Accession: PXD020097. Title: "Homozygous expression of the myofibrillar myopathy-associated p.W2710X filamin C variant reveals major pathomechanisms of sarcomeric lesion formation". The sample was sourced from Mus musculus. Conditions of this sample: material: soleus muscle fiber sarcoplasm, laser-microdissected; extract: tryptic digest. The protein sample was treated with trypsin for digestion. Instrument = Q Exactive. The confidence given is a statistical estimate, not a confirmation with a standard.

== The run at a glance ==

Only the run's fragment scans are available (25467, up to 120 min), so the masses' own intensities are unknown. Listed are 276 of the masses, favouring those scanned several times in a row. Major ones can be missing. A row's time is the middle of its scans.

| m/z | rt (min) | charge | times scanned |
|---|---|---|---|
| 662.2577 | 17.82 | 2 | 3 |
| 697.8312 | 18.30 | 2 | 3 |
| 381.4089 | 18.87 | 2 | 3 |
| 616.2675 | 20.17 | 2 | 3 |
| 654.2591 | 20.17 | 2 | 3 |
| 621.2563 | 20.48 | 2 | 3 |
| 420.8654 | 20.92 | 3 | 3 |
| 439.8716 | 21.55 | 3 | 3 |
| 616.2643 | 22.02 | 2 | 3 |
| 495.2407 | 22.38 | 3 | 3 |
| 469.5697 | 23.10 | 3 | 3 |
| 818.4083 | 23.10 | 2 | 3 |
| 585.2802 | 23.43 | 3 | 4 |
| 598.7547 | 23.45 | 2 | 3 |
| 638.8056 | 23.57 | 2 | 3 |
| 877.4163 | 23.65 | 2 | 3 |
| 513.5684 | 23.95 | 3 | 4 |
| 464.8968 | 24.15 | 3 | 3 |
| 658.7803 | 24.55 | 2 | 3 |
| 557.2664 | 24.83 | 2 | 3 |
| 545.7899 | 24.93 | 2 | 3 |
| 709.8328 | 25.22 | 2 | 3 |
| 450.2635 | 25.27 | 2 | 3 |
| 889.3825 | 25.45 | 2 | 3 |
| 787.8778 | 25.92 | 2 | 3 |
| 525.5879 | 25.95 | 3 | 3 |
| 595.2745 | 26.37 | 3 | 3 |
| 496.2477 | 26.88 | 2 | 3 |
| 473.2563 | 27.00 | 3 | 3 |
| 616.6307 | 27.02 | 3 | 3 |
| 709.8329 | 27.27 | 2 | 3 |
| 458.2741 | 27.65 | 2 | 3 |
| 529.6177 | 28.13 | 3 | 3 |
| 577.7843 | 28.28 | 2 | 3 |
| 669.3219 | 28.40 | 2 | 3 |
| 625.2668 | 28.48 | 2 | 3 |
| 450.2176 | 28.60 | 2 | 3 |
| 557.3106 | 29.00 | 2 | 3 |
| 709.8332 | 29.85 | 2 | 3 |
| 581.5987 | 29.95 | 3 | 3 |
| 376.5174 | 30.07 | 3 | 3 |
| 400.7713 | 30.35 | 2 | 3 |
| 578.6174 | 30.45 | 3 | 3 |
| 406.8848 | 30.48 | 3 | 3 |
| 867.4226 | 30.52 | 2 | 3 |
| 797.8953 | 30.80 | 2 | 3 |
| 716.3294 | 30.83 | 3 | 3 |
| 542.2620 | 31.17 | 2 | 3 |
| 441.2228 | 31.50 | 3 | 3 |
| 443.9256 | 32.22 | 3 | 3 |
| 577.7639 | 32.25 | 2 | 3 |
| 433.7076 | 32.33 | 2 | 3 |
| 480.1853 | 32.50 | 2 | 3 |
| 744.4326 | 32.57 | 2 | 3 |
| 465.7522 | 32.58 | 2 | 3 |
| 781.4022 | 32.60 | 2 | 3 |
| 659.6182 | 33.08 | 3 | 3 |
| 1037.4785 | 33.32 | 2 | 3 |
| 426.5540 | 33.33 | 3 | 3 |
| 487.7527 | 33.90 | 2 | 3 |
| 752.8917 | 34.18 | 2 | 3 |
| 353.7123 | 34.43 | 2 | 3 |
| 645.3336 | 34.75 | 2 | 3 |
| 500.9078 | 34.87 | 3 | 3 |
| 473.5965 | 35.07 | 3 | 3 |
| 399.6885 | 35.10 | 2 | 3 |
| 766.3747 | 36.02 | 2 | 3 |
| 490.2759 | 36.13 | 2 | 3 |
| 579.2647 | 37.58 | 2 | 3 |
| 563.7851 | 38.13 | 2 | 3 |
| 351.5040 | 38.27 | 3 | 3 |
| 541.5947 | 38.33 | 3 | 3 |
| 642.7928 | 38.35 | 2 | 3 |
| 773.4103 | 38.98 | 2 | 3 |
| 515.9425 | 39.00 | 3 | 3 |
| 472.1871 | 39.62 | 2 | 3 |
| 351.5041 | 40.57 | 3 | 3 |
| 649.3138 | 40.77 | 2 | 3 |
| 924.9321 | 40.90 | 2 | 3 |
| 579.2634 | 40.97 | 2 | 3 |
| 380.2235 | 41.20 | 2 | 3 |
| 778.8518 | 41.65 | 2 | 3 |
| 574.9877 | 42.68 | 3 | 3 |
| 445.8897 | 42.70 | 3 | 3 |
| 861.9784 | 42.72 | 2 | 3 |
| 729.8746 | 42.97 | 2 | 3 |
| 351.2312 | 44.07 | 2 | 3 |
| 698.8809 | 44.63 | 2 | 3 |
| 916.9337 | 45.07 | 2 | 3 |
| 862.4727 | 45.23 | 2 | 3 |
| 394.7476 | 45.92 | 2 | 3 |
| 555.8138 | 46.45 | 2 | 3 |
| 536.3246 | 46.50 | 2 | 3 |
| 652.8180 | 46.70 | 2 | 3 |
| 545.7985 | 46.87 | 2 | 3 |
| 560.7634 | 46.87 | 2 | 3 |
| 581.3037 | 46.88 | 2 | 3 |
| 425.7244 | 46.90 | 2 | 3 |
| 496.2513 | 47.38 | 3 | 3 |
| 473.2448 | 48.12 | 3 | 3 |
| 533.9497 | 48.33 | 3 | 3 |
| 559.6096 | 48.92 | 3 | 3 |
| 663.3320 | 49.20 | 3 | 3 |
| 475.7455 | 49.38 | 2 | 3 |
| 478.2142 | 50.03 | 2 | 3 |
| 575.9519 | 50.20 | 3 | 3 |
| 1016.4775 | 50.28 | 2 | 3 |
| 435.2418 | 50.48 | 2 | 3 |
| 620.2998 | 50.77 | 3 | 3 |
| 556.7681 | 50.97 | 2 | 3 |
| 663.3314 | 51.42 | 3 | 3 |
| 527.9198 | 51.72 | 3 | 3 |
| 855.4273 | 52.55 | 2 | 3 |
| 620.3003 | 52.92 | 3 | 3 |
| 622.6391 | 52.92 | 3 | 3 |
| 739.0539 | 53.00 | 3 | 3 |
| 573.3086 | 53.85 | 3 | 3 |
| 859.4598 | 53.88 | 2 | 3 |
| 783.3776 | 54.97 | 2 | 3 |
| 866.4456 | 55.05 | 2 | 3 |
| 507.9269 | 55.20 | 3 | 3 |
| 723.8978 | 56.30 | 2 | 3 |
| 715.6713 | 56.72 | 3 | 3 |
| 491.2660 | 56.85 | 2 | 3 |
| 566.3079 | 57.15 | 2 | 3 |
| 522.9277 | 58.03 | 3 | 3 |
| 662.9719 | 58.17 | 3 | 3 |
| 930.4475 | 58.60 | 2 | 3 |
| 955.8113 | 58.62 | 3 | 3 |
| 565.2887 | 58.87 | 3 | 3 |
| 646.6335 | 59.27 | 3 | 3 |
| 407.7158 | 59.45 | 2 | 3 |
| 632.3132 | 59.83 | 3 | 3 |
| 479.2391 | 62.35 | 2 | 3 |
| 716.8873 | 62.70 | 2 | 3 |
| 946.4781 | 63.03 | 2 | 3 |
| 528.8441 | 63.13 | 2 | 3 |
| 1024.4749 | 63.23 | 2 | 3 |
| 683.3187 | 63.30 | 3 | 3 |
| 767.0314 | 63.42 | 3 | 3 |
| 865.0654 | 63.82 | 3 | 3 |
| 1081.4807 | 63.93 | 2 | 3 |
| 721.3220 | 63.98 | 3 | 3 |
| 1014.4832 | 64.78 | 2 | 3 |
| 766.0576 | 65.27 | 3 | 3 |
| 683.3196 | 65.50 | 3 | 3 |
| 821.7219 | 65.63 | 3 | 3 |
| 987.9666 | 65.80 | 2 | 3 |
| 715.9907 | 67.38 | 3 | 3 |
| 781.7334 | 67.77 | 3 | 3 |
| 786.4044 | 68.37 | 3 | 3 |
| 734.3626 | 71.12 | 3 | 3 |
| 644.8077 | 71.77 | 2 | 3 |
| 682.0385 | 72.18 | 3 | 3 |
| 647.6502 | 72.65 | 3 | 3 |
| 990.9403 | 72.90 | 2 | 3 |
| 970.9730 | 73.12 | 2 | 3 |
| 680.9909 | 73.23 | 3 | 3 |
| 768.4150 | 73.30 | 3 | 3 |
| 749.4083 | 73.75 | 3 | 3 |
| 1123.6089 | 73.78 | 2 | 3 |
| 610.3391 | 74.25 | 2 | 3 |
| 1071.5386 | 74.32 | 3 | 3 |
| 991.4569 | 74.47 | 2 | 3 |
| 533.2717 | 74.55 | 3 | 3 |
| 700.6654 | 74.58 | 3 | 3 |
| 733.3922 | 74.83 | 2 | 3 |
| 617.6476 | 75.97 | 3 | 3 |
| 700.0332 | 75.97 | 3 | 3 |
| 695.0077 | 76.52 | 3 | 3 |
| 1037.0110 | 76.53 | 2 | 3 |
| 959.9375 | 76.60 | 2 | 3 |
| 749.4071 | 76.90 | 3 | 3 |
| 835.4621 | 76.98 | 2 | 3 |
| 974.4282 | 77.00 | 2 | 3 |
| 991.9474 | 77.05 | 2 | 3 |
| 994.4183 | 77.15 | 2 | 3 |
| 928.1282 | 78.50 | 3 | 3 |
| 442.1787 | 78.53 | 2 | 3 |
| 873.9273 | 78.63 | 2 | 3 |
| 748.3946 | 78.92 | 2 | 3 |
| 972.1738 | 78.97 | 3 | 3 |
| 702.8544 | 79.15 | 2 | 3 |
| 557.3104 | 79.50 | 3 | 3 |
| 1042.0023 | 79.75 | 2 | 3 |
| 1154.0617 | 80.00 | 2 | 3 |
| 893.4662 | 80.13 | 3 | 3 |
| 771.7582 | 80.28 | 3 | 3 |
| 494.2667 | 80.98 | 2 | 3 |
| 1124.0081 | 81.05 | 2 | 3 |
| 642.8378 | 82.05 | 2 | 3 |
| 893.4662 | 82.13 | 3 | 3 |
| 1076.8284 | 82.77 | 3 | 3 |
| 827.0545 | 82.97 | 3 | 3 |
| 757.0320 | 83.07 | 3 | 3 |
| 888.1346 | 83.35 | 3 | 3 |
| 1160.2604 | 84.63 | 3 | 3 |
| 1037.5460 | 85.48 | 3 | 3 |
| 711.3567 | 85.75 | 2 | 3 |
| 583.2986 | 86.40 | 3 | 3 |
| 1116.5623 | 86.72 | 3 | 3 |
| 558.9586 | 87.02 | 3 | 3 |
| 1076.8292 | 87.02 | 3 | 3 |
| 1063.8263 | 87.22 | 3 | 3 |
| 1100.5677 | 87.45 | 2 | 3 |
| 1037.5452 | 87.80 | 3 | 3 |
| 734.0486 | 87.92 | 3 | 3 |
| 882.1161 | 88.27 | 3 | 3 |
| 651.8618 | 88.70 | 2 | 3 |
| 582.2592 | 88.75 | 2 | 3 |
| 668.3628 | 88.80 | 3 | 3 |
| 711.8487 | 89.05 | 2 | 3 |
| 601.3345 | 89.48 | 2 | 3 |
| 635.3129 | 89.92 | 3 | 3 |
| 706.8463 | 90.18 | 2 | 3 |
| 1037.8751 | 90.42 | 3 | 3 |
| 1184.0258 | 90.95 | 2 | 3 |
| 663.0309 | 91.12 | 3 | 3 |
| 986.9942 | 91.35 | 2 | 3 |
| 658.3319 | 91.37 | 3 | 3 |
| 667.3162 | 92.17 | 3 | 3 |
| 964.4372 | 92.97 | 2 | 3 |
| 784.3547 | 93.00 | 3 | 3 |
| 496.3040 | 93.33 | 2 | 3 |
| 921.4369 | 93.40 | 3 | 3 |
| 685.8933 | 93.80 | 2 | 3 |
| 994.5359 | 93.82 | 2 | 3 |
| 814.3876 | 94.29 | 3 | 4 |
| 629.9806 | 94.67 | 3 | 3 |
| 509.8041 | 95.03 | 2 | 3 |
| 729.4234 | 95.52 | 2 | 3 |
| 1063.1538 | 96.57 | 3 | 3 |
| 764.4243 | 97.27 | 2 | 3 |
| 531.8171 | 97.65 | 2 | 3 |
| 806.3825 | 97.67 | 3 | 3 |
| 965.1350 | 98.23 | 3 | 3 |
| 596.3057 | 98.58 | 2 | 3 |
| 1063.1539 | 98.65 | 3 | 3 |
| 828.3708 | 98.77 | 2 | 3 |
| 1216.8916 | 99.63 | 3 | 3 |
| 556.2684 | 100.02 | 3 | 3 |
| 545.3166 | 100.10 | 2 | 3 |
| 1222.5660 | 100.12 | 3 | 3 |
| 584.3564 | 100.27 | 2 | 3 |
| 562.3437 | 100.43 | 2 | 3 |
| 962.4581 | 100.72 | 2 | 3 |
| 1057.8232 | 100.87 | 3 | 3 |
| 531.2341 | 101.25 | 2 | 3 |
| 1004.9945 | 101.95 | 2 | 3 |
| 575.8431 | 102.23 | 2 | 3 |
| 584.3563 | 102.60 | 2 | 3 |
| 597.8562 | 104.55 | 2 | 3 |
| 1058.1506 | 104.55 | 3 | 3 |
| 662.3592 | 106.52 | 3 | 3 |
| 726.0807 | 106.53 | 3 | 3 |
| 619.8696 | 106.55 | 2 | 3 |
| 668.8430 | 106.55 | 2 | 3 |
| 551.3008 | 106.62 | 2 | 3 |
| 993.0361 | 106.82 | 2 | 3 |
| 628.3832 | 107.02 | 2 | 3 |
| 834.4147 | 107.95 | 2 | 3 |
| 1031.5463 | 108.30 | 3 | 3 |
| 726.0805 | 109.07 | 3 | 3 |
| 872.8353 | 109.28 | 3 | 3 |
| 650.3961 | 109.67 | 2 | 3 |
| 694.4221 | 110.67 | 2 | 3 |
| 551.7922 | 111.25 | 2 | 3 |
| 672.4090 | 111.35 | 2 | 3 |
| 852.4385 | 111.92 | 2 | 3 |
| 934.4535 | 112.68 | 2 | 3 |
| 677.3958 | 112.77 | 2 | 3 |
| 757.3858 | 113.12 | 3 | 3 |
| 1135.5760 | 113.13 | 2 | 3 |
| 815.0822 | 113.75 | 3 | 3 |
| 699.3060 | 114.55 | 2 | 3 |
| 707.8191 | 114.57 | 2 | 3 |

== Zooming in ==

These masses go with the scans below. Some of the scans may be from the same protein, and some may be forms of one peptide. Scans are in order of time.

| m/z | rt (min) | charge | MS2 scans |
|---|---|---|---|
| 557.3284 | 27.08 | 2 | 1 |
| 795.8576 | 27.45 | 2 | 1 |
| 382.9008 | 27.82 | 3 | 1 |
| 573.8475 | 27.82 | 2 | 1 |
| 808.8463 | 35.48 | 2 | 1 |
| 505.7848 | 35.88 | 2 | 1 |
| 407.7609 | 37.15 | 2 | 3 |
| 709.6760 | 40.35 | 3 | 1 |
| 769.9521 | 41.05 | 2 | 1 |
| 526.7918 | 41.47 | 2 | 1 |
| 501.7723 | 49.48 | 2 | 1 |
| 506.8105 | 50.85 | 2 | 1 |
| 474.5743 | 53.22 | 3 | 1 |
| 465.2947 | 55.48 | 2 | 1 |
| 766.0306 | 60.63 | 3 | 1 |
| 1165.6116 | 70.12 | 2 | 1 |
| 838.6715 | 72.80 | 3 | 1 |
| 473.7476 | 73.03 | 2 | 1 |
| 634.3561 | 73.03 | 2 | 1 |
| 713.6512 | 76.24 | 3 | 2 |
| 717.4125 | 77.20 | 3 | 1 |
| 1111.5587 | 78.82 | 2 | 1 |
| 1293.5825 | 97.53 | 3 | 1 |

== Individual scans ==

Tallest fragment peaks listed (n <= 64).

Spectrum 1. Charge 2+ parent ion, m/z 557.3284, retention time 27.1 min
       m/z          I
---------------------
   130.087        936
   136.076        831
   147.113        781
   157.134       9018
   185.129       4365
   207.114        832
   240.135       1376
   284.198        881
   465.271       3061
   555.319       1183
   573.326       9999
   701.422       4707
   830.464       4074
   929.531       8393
Peaks accounted for: 147.113 (y1 +K), 573.326 (y5), 701.422 (y6 +K), 830.464 (y7 +E), 929.531 (y8 +V), 465.271 (y8²⁺), 185.129 (b2 +AI), 284.198 (b3 +V), 130.087 (y1-NH3), 555.319 (y5-H2O), 157.134 (a2)
Candidate sequences: {"AIVEKPESIK": 0.99}

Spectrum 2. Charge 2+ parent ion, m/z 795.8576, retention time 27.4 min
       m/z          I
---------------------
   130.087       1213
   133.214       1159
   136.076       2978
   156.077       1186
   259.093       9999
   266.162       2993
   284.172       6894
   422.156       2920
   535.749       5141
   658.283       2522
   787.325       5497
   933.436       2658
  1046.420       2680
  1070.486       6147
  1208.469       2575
Peaks accounted for: 284.172 (y2 +HK), 933.436 (y7), 1070.486 (y8 +H), 535.749 (y8²⁺), 259.093 (b2 +EE), 422.156 (b3 +Y), 658.283 (b5 +VH), 787.325 (b6 +E), 1208.469 (b9 +EEY), 130.087 (y1-NH3), 266.162 (y2-H2O), 136.076 (imm. Y)
Candidate sequences: {"EEYVHEEEYVHK": 0.99}

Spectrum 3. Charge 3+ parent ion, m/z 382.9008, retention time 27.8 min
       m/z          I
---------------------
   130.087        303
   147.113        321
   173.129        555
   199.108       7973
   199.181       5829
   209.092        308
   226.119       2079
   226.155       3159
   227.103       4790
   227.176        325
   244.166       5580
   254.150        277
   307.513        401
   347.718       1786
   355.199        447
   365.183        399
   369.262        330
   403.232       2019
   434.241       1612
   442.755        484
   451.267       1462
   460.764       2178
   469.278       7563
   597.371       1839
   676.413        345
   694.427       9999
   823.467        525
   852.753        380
Peaks accounted for: 147.113 (y1 +K), 244.166 (y2 +P), 469.278 (y4 +PQ), 597.371 (y5 +K), 694.427 (y6 +P), 347.718 (y6²⁺), 823.467 (y7 +E), 460.764 (y8²⁺ +P), 307.513 (y8³⁺), 227.176 (b2 +LL), 130.087 (y1-NH3), 226.155 (y2-H2O), 355.199 (y3-NH3), 451.267 (y4-H2O), 403.232 (y7-H2O²⁺), 199.181 (a2), 199.108 (PE-CO internal), 209.092 (PE-H2O internal), 226.119 (PQ internal), 227.103 (PE internal)
Candidate sequences: {"LLPEPKPQPK": 0.99}

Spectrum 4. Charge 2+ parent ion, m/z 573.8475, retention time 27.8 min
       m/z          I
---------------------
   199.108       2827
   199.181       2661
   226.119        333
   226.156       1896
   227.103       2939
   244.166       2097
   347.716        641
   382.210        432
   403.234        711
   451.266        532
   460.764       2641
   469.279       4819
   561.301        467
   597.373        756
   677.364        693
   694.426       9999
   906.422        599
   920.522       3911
The same neutral mass as scan 3, in a different charge state and at about the same time. The peaks in common include scan 3's y2, y4, y5, y6, y6²⁺ and y8²⁺.
Peaks accounted for: 244.166 (y2 +PK), 469.279 (y4 +PQ), 597.373 (y5 +K), 694.426 (y6 +P), 347.716 (y6²⁺), 920.522 (y8 +PE), 460.764 (y8²⁺), 226.156 (y2-H2O), 451.266 (y4-H2O), 403.234 (y7-H2O²⁺), 199.181 (a2), 199.108 (PE-CO internal), 226.119 (PQ internal), 227.103 (PE internal), 677.364 (PEPKPQ internal)
Candidate sequences: {"LLPEPKPQPK": 0.99}

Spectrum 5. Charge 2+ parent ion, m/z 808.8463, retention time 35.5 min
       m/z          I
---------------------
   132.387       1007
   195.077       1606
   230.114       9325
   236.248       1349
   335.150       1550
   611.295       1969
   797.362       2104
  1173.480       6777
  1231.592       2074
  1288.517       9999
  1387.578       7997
Peaks accounted for: 335.150 (y2 +C(+57.02)R), 611.295 (y4 +YI), 797.362 (y6 +GE), 1173.480 (y10), 1288.517 (y11 +D), 1387.578 (y12 +V), 230.114 (b2 +TQ)
Candidate sequences: {"TQVDSSDSGEYIC(+57.02)R": 0.90}

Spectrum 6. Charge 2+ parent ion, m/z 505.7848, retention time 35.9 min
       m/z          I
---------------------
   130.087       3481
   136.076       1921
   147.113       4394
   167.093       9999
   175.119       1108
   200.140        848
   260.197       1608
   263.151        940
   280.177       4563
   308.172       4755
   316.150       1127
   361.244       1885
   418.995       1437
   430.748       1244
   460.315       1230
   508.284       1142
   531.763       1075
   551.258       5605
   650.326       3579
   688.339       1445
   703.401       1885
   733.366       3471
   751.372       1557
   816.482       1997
Peaks accounted for: 147.113 (y1 +K), 260.197 (y2 +L), 361.244 (y3 +T), 460.315 (y4 +V), 703.401 (y6 +QD), 816.482 (y7 +L), 308.172 (b2 +(+57.02)-HL), 551.258 (b4 +QD), 650.326 (b5 +V), 751.372 (b6 +T), 130.087 (y1-NH3), 733.366 (b6-H2O), 167.093 (a1), 280.177 (a2), 316.150 (DVT internal)
Candidate sequences: {"(+57.02)-HLQDVTLK": 0.60, "H(+57.02)LQDVTLK": 0.25}

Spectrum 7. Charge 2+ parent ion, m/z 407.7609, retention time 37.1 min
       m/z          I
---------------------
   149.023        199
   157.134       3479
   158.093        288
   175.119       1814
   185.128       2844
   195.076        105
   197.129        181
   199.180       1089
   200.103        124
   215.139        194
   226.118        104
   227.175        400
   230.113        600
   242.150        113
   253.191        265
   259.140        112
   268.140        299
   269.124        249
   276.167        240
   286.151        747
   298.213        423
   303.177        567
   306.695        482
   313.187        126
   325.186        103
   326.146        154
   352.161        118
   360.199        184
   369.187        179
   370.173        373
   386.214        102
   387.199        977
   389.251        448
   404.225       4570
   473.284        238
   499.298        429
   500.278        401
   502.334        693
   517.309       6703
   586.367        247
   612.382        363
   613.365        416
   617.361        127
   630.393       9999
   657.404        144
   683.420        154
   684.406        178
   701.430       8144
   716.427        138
Peaks accounted for: 175.119 (y1 +R), 303.177 (y2 +Q), 404.225 (y3 +T), 517.309 (y4 +I), 630.393 (y5 +I), 701.430 (y6 +A), 185.128 (b2 +IA), 298.213 (b3 +I), 158.093 (y1-NH3), 286.151 (y2-NH3), 386.214 (y3-H2O), 387.199 (y3-NH3), 499.298 (y4-H2O), 500.278 (y4-NH3), 612.382 (y5-H2O), 613.365 (y5-NH3), 306.695 (y5-H2O²⁺), 683.420 (y6-H2O), 684.406 (y6-NH3), 157.134 (a2), 197.129 (IT-H2O internal), 199.180 (II-CO internal), 215.139 (IT internal), 227.175 (II internal), 230.113 (TQ internal)
Candidate sequences: {"IAIITQR": 0.99}

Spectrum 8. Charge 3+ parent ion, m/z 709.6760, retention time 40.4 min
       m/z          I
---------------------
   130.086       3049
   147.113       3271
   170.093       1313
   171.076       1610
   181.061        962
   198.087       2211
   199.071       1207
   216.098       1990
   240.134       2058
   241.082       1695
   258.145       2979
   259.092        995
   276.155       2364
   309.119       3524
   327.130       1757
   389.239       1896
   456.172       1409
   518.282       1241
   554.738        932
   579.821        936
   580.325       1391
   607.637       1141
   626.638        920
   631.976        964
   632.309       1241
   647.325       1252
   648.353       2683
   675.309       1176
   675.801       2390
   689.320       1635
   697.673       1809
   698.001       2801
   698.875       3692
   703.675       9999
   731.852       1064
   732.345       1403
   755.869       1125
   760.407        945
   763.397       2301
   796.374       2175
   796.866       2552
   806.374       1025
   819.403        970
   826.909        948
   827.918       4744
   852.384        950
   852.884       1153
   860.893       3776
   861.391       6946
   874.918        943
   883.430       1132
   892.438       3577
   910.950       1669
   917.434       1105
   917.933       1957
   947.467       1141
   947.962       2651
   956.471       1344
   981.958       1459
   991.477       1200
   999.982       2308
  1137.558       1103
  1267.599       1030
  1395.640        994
Peaks accounted for: 147.113 (y1 +K), 276.155 (y2 +E), 389.239 (y3 +L), 518.282 (y4 +E), 647.325 (y5 +E), 760.407 (y6 +I), 579.821 (y9²⁺ +RLE), 648.353 (y10²⁺ +H), 698.875 (y11²⁺ +T), 763.397 (y12²⁺ +E), 827.918 (y13²⁺ +E), 892.438 (y14²⁺ +E), 956.471 (y15²⁺ +Q), 999.982 (y16²⁺ +S), 216.098 (b2 +QS), 130.086 (y1-NH3), 258.145 (y2-H2O), 819.403 (y13-NH3²⁺), 883.430 (y14-H2O²⁺), 947.467 (y15-H2O²⁺), 947.962 (y15-NH3²⁺), 991.477 (y16-NH3²⁺), 198.087 (b2-H2O), 199.071 (b2-NH3), 327.130 (b3-NH3), 456.172 (b4-NH3), 554.738 (b9-NH3²⁺), 675.309 (b11-H2O²⁺), 675.801 (b11-NH3²⁺), 731.852 (b12-H2O²⁺), 732.345 (b12-NH3²⁺), 796.374 (b13-H2O²⁺), 796.866 (b13-NH3²⁺), 860.893 (b14-H2O²⁺), 861.391 (b14-NH3²⁺), 917.434 (b15-H2O²⁺), 917.933 (b15-NH3²⁺), 981.958 (b16-H2O²⁺), 703.675 (parent-H2O³⁺), 241.082 (EE-H2O internal), 259.092 (EE internal)
Candidate sequences: {"QSQEEETHRLEIEELEK": 0.99}

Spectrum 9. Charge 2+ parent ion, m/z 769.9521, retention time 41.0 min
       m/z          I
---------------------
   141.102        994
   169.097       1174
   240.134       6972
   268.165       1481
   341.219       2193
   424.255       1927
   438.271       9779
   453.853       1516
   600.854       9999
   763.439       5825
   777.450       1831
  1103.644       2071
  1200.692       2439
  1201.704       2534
Peaks accounted for: 341.219 (y3 +PPK), 438.271 (y4 +P), 777.450 (y7 +PEI), 1103.644 (y10 +PTK), 1200.692 (y11 +P), 600.854 (y11²⁺), 268.165 (b3 +VPA), 141.102 (PA-CO internal), 169.097 (PA internal), 240.134 (PAA internal), 424.255 (PPTK internal), 1201.704 (y11 M+1)
Candidate sequences: {"VPAAPPTKPEIPPPK": 0.90}

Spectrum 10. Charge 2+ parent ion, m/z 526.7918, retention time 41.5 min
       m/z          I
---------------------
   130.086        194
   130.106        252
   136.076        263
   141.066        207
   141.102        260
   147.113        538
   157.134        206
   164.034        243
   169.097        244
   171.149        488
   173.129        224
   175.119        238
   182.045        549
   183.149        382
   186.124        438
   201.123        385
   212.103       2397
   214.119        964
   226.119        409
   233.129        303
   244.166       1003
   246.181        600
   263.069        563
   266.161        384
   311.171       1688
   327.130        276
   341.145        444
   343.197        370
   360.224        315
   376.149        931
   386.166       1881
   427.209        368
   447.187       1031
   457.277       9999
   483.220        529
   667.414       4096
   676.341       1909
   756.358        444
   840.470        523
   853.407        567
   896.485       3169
Peaks accounted for: 147.113 (y1 +K), 246.181 (y2 +V), 360.224 (y3 +N), 457.277 (y4 +P), 667.414 (y6 +PI), 896.485 (y9 +GGD), 214.119 (b2 +(+57.02)-VG), 386.166 (b4 +GD), 483.220 (b5 +P), 130.086 (y1-NH3), 343.197 (y3-NH3), 186.124 (a2), 212.103 (PN internal), 311.171 (PNV internal), 327.130 (GGDP internal)
Candidate sequences: {"(+57.02)-VGGDPIPNVK": 0.75, "something unlisted": 0.25}

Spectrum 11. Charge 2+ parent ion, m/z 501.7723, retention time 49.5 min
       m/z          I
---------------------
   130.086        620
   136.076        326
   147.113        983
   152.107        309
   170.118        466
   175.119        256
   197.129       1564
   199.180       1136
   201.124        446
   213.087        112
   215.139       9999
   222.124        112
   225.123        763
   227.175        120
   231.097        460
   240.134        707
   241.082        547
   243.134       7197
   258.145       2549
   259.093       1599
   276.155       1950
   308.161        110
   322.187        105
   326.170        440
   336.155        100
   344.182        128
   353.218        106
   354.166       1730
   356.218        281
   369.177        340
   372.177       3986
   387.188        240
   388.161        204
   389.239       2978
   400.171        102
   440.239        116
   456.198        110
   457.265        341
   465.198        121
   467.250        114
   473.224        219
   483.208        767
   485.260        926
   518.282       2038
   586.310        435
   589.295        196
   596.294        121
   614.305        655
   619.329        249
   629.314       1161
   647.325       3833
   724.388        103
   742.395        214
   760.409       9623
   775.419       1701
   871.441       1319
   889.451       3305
Relative to scan 8, the neutral mass is about 1124.48 Da lighter. Recurring here: that scan's y1, y2, y3, y4, y5 and y6.
Peaks accounted for: 147.113 (y1 +K), 276.155 (y2 +E), 389.239 (y3 +L), 518.282 (y4 +E), 647.325 (y5 +E), 760.409 (y6 +I), 889.451 (y7 +E), 243.134 (b2 +LE), 356.218 (b3 +I), 485.260 (b4 +E), 614.305 (b5 +E), 130.086 (y1-NH3), 258.145 (y2-H2O), 629.314 (y5-H2O), 742.395 (y6-H2O), 871.441 (y7-H2O), 225.123 (b2-H2O), 467.250 (b4-H2O), 596.294 (b5-H2O), 215.139 (a2), 457.265 (a4), 586.310 (a5), 231.097 (EE-CO internal), 241.082 (EE-H2O internal), 259.093 (EE internal), 354.166 (EIE-H2O internal), 372.177 (EIE internal)
Candidate sequences: {"LEIEELEK": 0.99}

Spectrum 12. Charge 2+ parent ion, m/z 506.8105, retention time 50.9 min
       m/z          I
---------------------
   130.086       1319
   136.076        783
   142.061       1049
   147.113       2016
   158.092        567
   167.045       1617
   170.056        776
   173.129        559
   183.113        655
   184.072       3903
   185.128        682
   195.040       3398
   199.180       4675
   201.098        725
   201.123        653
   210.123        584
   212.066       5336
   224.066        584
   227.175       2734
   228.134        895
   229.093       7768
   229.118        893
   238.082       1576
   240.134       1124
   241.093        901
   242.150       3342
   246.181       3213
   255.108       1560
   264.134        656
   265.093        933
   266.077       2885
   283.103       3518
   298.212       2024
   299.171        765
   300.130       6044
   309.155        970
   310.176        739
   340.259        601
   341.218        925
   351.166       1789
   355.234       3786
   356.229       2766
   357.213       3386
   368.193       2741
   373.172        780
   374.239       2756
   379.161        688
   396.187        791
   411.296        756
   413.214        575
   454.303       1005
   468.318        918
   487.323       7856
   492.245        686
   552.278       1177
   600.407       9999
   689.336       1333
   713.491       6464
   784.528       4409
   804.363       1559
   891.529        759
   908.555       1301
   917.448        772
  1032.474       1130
Peaks accounted for: 147.113 (y1 +K), 246.181 (y2 +V), 374.239 (y3 +Q), 487.323 (y4 +L), 600.407 (y5 +L), 713.491 (y6 +L), 784.528 (y7 +A), 229.093 (b2 +NN), 300.130 (b3 +A), 413.214 (b4 +L), 130.086 (y1-NH3), 356.229 (y3-H2O), 357.213 (y3-NH3), 212.066 (b2-NH3), 283.103 (b3-NH3), 396.187 (b4-NH3), 201.098 (a2), 185.128 (AL internal), 228.134 (QV internal), 242.150 (LQ internal), 298.212 (ALL internal), 299.171 (NAL internal), 340.259 (LLL internal), 341.218 (LQV internal), 355.234 (LLQ internal), 411.296 (ALLL internal), 454.303 (LLQV internal), 468.318 (LLLQ internal)
Candidate sequences: {"NNALLLQVK": 0.99}
Probably mixed in: LLGSLDIDHNQYK, charge 3, m/z 505.93; its peaks: 227.175 (b2), 310.176 (y2), 552.278 (y4), 689.336 (y5), 804.363 (y6), 917.448 (y7), 1032.474 (y8)

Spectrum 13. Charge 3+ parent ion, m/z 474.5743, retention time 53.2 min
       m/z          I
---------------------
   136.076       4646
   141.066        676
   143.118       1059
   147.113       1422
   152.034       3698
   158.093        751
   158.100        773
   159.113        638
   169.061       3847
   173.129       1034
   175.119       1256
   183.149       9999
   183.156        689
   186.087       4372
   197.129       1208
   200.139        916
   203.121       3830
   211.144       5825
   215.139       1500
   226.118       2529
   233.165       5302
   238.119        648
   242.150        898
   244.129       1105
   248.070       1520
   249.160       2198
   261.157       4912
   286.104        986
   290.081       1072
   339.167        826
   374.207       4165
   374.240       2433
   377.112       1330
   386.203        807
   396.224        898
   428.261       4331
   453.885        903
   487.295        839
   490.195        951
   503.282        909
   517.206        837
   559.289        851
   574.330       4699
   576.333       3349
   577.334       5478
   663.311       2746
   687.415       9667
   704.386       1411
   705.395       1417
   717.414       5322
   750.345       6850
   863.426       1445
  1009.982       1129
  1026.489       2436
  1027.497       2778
Peaks accounted for: 147.113 (y1 +K), 261.157 (y2 +N), 374.240 (y3 +L), 503.282 (y4 +E), 663.311 (y5 +C(+57.02)), 750.345 (y6 +S), 863.426 (y7 +L), 1026.489 (y8 +Y), 186.087 (b2 +GQ), 396.224 (b4 +PL), 559.289 (b5 +Y), 244.129 (y2-NH3), 169.061 (b2-NH3), 158.093 (a2), 374.207 (PLY internal), 377.112 (SC(+57.02)E internal), 487.295 (PLYL internal), 490.195 (LSC(+57.02)E internal), 517.206 (C(+57.02)ELN internal), 136.076 (imm. Y), 1027.497 (y8 M+1)
Candidate sequences: {"GQPLYLSC(+57.02)ELNK": 0.99}

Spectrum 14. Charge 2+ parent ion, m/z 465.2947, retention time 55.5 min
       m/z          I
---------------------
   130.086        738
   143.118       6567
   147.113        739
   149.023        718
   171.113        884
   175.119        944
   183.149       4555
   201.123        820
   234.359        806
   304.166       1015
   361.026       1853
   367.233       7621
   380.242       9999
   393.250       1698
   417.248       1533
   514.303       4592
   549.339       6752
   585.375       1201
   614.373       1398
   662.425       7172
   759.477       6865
Peaks accounted for: 147.113 (y1 +K), 393.250 (y3 +FV), 549.339 (y4 +K(+27.99)), 662.425 (y5 +L), 759.477 (y6 +P), 380.242 (y6²⁺), 171.113 (b2 +AV), 130.086 (y1-NH3), 143.118 (a2), 304.166 (K(+27.99)F internal), 367.233 (PLK(+27.99) internal), 417.248 (LK(+27.99)F internal), 514.303 (PLK(+27.99)F internal)
Candidate sequences: {"AVPLK(+27.99)FVK": 0.90}

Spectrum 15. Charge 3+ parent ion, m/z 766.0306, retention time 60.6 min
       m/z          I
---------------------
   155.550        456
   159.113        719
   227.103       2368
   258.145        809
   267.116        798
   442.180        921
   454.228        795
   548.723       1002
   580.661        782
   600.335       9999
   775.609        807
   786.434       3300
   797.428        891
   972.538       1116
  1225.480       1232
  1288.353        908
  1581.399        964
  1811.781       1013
Peaks accounted for: 600.335 (y5), 786.434 (y7 +SV), 972.538 (y9 +SV), 442.180 (b3 +M(+15.99)FF), 548.723 (b9²⁺), 1225.480 (b10 +E), 258.145 (y2-NH3), 267.116 (a2), 227.103 (PE internal), 454.228 (PEVQ internal)
Candidate sequences: {"M(+15.99)FFASHTEEEVSVSVPEVQK": 0.90}

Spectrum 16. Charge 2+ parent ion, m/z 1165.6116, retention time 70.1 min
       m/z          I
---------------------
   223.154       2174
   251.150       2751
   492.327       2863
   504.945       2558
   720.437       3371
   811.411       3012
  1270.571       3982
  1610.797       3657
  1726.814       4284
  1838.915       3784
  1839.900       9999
Peaks accounted for: 811.411 (y6), 1270.571 (y11), 1610.797 (y14 +VQL), 1838.915 (y16 +ID), 492.327 (b4), 720.437 (b6 +ID), 223.154 (LH-CO internal), 251.150 (LH internal)
Candidate sequences: {"KLHIIDVQLSDAGEYTC(+57.02)VLR": 0.60, "something unlisted": 0.40}

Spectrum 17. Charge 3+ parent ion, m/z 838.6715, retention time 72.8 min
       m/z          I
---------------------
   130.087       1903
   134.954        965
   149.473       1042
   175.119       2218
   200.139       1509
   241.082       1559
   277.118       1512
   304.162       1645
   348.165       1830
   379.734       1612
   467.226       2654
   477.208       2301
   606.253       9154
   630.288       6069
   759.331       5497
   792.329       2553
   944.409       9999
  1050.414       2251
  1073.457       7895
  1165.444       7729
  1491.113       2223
Peaks accounted for: 175.119 (y1 +R), 304.162 (y2 +E), 467.226 (y3 +Y), 630.288 (y4 +Y), 759.331 (y5 +E), 944.409 (y7 +GQ), 1073.457 (y8 +E), 348.165 (b3 +(-17.03)-QVH), 477.208 (b4 +E), 606.253 (b5 +E), 792.329 (b6 +W), 1050.414 (b8 +EE), 1165.444 (b9 +D), 277.118 (FE internal)
Candidate sequences: {"(-17.03)-QVHEEWEEDFEEGQEYYER": 0.99}

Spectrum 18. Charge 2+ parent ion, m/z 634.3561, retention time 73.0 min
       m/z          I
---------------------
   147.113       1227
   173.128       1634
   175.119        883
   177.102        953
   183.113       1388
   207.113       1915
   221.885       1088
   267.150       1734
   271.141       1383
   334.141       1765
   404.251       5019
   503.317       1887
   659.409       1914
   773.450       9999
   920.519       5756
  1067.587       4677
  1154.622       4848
Peaks accounted for: 147.113 (y1 +K), 404.251 (y4 +SGL), 503.317 (y5 +V), 659.409 (y6 +K(+27.99)), 773.450 (y7 +N), 920.519 (y8 +F), 1067.587 (y9 +F), 1154.622 (y10 +S), 183.113 (b2-H2O), 173.128 (a2), 271.141 (NK(+27.99) internal)
Candidate sequences: {"ISFFNK(+27.99)VSGLK": 0.90}

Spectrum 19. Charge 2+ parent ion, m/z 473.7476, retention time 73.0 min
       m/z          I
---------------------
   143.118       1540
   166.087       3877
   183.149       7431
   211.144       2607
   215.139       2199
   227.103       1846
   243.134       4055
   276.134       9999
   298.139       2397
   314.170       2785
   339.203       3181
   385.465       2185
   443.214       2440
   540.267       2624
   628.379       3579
Peaks accounted for: 166.087 (y1 +F), 243.134 (b2 +IE), 314.170 (b3 +A), 443.214 (b4 +E), 540.267 (b5 +P), 276.134 (y2-H2O), 215.139 (a2), 298.139 (AEP internal), 339.203 (PIQ internal)
Candidate sequences: {"IEAEPIQF": 0.99}

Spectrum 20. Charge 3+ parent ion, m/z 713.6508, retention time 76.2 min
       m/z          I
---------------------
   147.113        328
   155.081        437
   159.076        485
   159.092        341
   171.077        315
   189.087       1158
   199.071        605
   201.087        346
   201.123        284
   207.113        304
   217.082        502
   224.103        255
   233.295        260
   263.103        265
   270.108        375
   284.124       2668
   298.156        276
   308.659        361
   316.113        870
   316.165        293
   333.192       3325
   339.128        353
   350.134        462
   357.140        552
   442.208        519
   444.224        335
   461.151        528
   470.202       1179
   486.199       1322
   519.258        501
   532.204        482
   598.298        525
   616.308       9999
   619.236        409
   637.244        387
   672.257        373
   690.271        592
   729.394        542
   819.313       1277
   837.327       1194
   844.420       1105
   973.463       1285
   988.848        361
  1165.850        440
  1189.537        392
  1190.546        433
Peaks accounted for: 147.113 (y1 +K), 333.192 (y2 +W), 519.258 (y4 +GE), 616.308 (y5 +P), 308.659 (y5²⁺), 729.394 (y6 +I), 844.420 (y7 +D), 973.463 (y8 +E), 1189.537 (y10 +SE), 217.082 (b2 +ES), 637.244 (b6), 837.327 (b8 +AE), 316.165 (y2-NH3), 444.224 (y3-H2O), 598.298 (y5-H2O), 199.071 (b2-H2O), 270.108 (b3-H2O), 357.140 (b4-H2O), 619.236 (b6-H2O), 690.271 (b7-H2O), 819.313 (b8-H2O), 189.087 (a2), 155.081 (PG internal), 159.076 (SA internal), 201.087 (AE internal), 201.123 (IS internal), 263.103 (FD internal), 284.124 (PGE internal), 316.113 (DAE internal), 350.134 (SFD internal), 461.151 (SEED internal), 470.202 (PGEW internal), 159.092 (imm. W), 1190.546 (y10 M+1)
Candidate sequences: {"ESASFDAEISEEDIPGEWK": 0.99}

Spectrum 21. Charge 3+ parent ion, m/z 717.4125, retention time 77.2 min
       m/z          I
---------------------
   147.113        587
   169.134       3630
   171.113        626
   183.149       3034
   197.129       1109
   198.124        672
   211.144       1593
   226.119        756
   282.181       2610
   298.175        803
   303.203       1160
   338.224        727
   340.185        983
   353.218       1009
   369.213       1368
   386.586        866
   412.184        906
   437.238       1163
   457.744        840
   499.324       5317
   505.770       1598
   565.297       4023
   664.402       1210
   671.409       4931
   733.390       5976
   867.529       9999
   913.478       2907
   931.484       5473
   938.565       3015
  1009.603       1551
Peaks accounted for: 147.113 (y1 +K), 303.203 (y3 +VG), 499.324 (y5 +PV), 671.409 (y7 +TA), 867.529 (y9 +PV), 938.565 (y10 +A), 1009.603 (y11 +A), 226.119 (b2 +(+57.02)-AP), 565.297 (b5 +PIE), 733.390 (b7 +PA), 931.484 (b9 +PT), 913.478 (b9-H2O), 198.124 (a2), 169.134 (PV-CO internal), 183.149 (PI-CO internal), 197.129 (PV internal), 211.144 (PI internal), 282.181 (PIA internal), 298.175 (PVT internal), 340.185 (PIE internal), 353.218 (PIAA internal), 369.213 (APVT internal), 437.238 (PPIE internal)
Candidate sequences: {"(+57.02)-APPIEPAPTPIAAPVTAPVVGK": 0.75, "something unlisted": 0.25}

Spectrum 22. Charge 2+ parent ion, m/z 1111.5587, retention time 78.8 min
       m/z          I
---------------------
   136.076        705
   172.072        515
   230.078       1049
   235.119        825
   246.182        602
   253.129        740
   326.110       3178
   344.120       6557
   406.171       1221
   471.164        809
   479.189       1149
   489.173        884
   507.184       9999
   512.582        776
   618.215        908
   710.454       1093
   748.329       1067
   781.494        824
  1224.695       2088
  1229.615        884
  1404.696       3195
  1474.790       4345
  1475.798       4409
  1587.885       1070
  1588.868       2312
Peaks accounted for: 246.182 (y2 +VK), 710.454 (y6), 781.494 (y7 +A), 1224.695 (y11), 1474.790 (y13 +SY), 1587.885 (y14 +I), 230.078 (b3 +(+27.99)-SGG), 344.120 (b4 +N), 507.184 (b5 +Y), 748.329 (b7 +QI), 326.110 (b4-H2O), 489.173 (b5-H2O), 618.215 (b6-NH3), 479.189 (a5), 172.072 (GN internal), 406.171 (NYQ internal), 136.076 (imm. Y), 1475.798 (y13 M+1)
Candidate sequences: {"(+27.99)-SGGNYQISYLENSAHLTIVK": 0.35, "something unlisted": 0.65}

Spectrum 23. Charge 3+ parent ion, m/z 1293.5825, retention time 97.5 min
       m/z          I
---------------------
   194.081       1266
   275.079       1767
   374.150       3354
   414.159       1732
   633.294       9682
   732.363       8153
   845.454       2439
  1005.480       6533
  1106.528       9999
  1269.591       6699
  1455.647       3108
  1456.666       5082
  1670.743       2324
Peaks accounted for: 633.294 (y6), 732.363 (y7 +V), 845.454 (y8 +I), 1005.480 (y9 +C(+57.02)), 1106.528 (y10 +T), 1269.591 (y11 +Y), 1455.647 (y13 +GE), 1670.743 (y15 +QS), 275.079 (b2 +C(+57.02)N), 374.150 (b3 +V)
Candidate sequences: {"C(+57.02)NVSLQDSVGELELFDVDTSQSGEYTC(+57.02)IVSNEAGR": 0.90}

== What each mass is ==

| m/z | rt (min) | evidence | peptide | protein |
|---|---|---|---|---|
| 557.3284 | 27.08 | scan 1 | AIVEKPESIK | Ttn |
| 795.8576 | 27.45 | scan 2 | EEYVHEEEYVHK | Ttn |
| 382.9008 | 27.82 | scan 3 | LLPEPKPQPK | Ttn |
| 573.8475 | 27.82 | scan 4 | LLPEPKPQPK | Ttn |
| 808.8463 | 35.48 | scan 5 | TQVDSSDSGEYIC(+57.02)R | Ttn |
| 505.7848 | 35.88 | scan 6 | (+57.02)-HLQDVTLK (site uncertain) | Ttn |
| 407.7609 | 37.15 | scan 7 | IAIITQR | Ttn |
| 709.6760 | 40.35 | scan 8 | QSQEEETHRLEIEELEK | Ttn |
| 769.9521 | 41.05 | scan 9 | VPAAPPTKPEIPPPK | Ttn |
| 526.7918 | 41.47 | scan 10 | (+57.02)-VGGDPIPNVK (uncertain) | Ttn, if the peptide is right |
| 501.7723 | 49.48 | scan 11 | LEIEELEK | Ttn |
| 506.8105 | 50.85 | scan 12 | NNALLLQVK | Ttn |
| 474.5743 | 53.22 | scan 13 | GQPLYLSC(+57.02)ELNK | Ttn |
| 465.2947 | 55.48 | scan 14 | AVPLK(+27.99)FVK | Ttn |
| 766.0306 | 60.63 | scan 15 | M(+15.99)FFASHTEEEVSVSVPEVQK | Ttn |
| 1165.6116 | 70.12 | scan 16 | KLHIIDVQLSDAGEYTC(+57.02)VLR (uncertain) | Ttn, if the peptide is right |
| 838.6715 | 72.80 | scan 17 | (-17.03)-QVHEEWEEDFEEGQEYYER | Ttn |
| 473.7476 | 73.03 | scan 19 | IEAEPIQF | Ttn |
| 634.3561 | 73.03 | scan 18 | ISFFNK(+27.99)VSGLK | Ttn |
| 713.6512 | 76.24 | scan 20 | ESASFDAEISEEDIPGEWK | Ttn |
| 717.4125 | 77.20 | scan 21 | (+57.02)-APPIEPAPTPIAAPVTAPVVGK (uncertain) | Ttn, if the peptide is right |
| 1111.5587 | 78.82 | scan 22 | (+27.99)-SGGNYQISYLENSAHLTIVK (only a guess) | Ttn, if the peptide is right |
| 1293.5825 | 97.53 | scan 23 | C(+57.02)NVSLQDSVGELELFDVDTSQSGEYTC(+57.02)IVSNEAGR | Ttn |

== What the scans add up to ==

- Scans 1, 2, 3, 4, 5, 6, 7, 8, 9, 11, 12, 13, 14, 15, 17, 18, 19, 20 and 23: 18 peptides of Titin (Ttn, A2ASS6). These scans cover residues 8475-8484, 8522-8532, 8709-8743, 8909-8922, 9190-9198, 9503-9519, 9638-9645, 9717-9724, 9998-10016, 10133-10152, 10272-10278, 10800-10811, 11885-11899, 12726-12735, 12901-12908, 13016-13027 and 13201-13219 of its 35213 residues. Scans 10, 16, 21 and 22 may belong here too.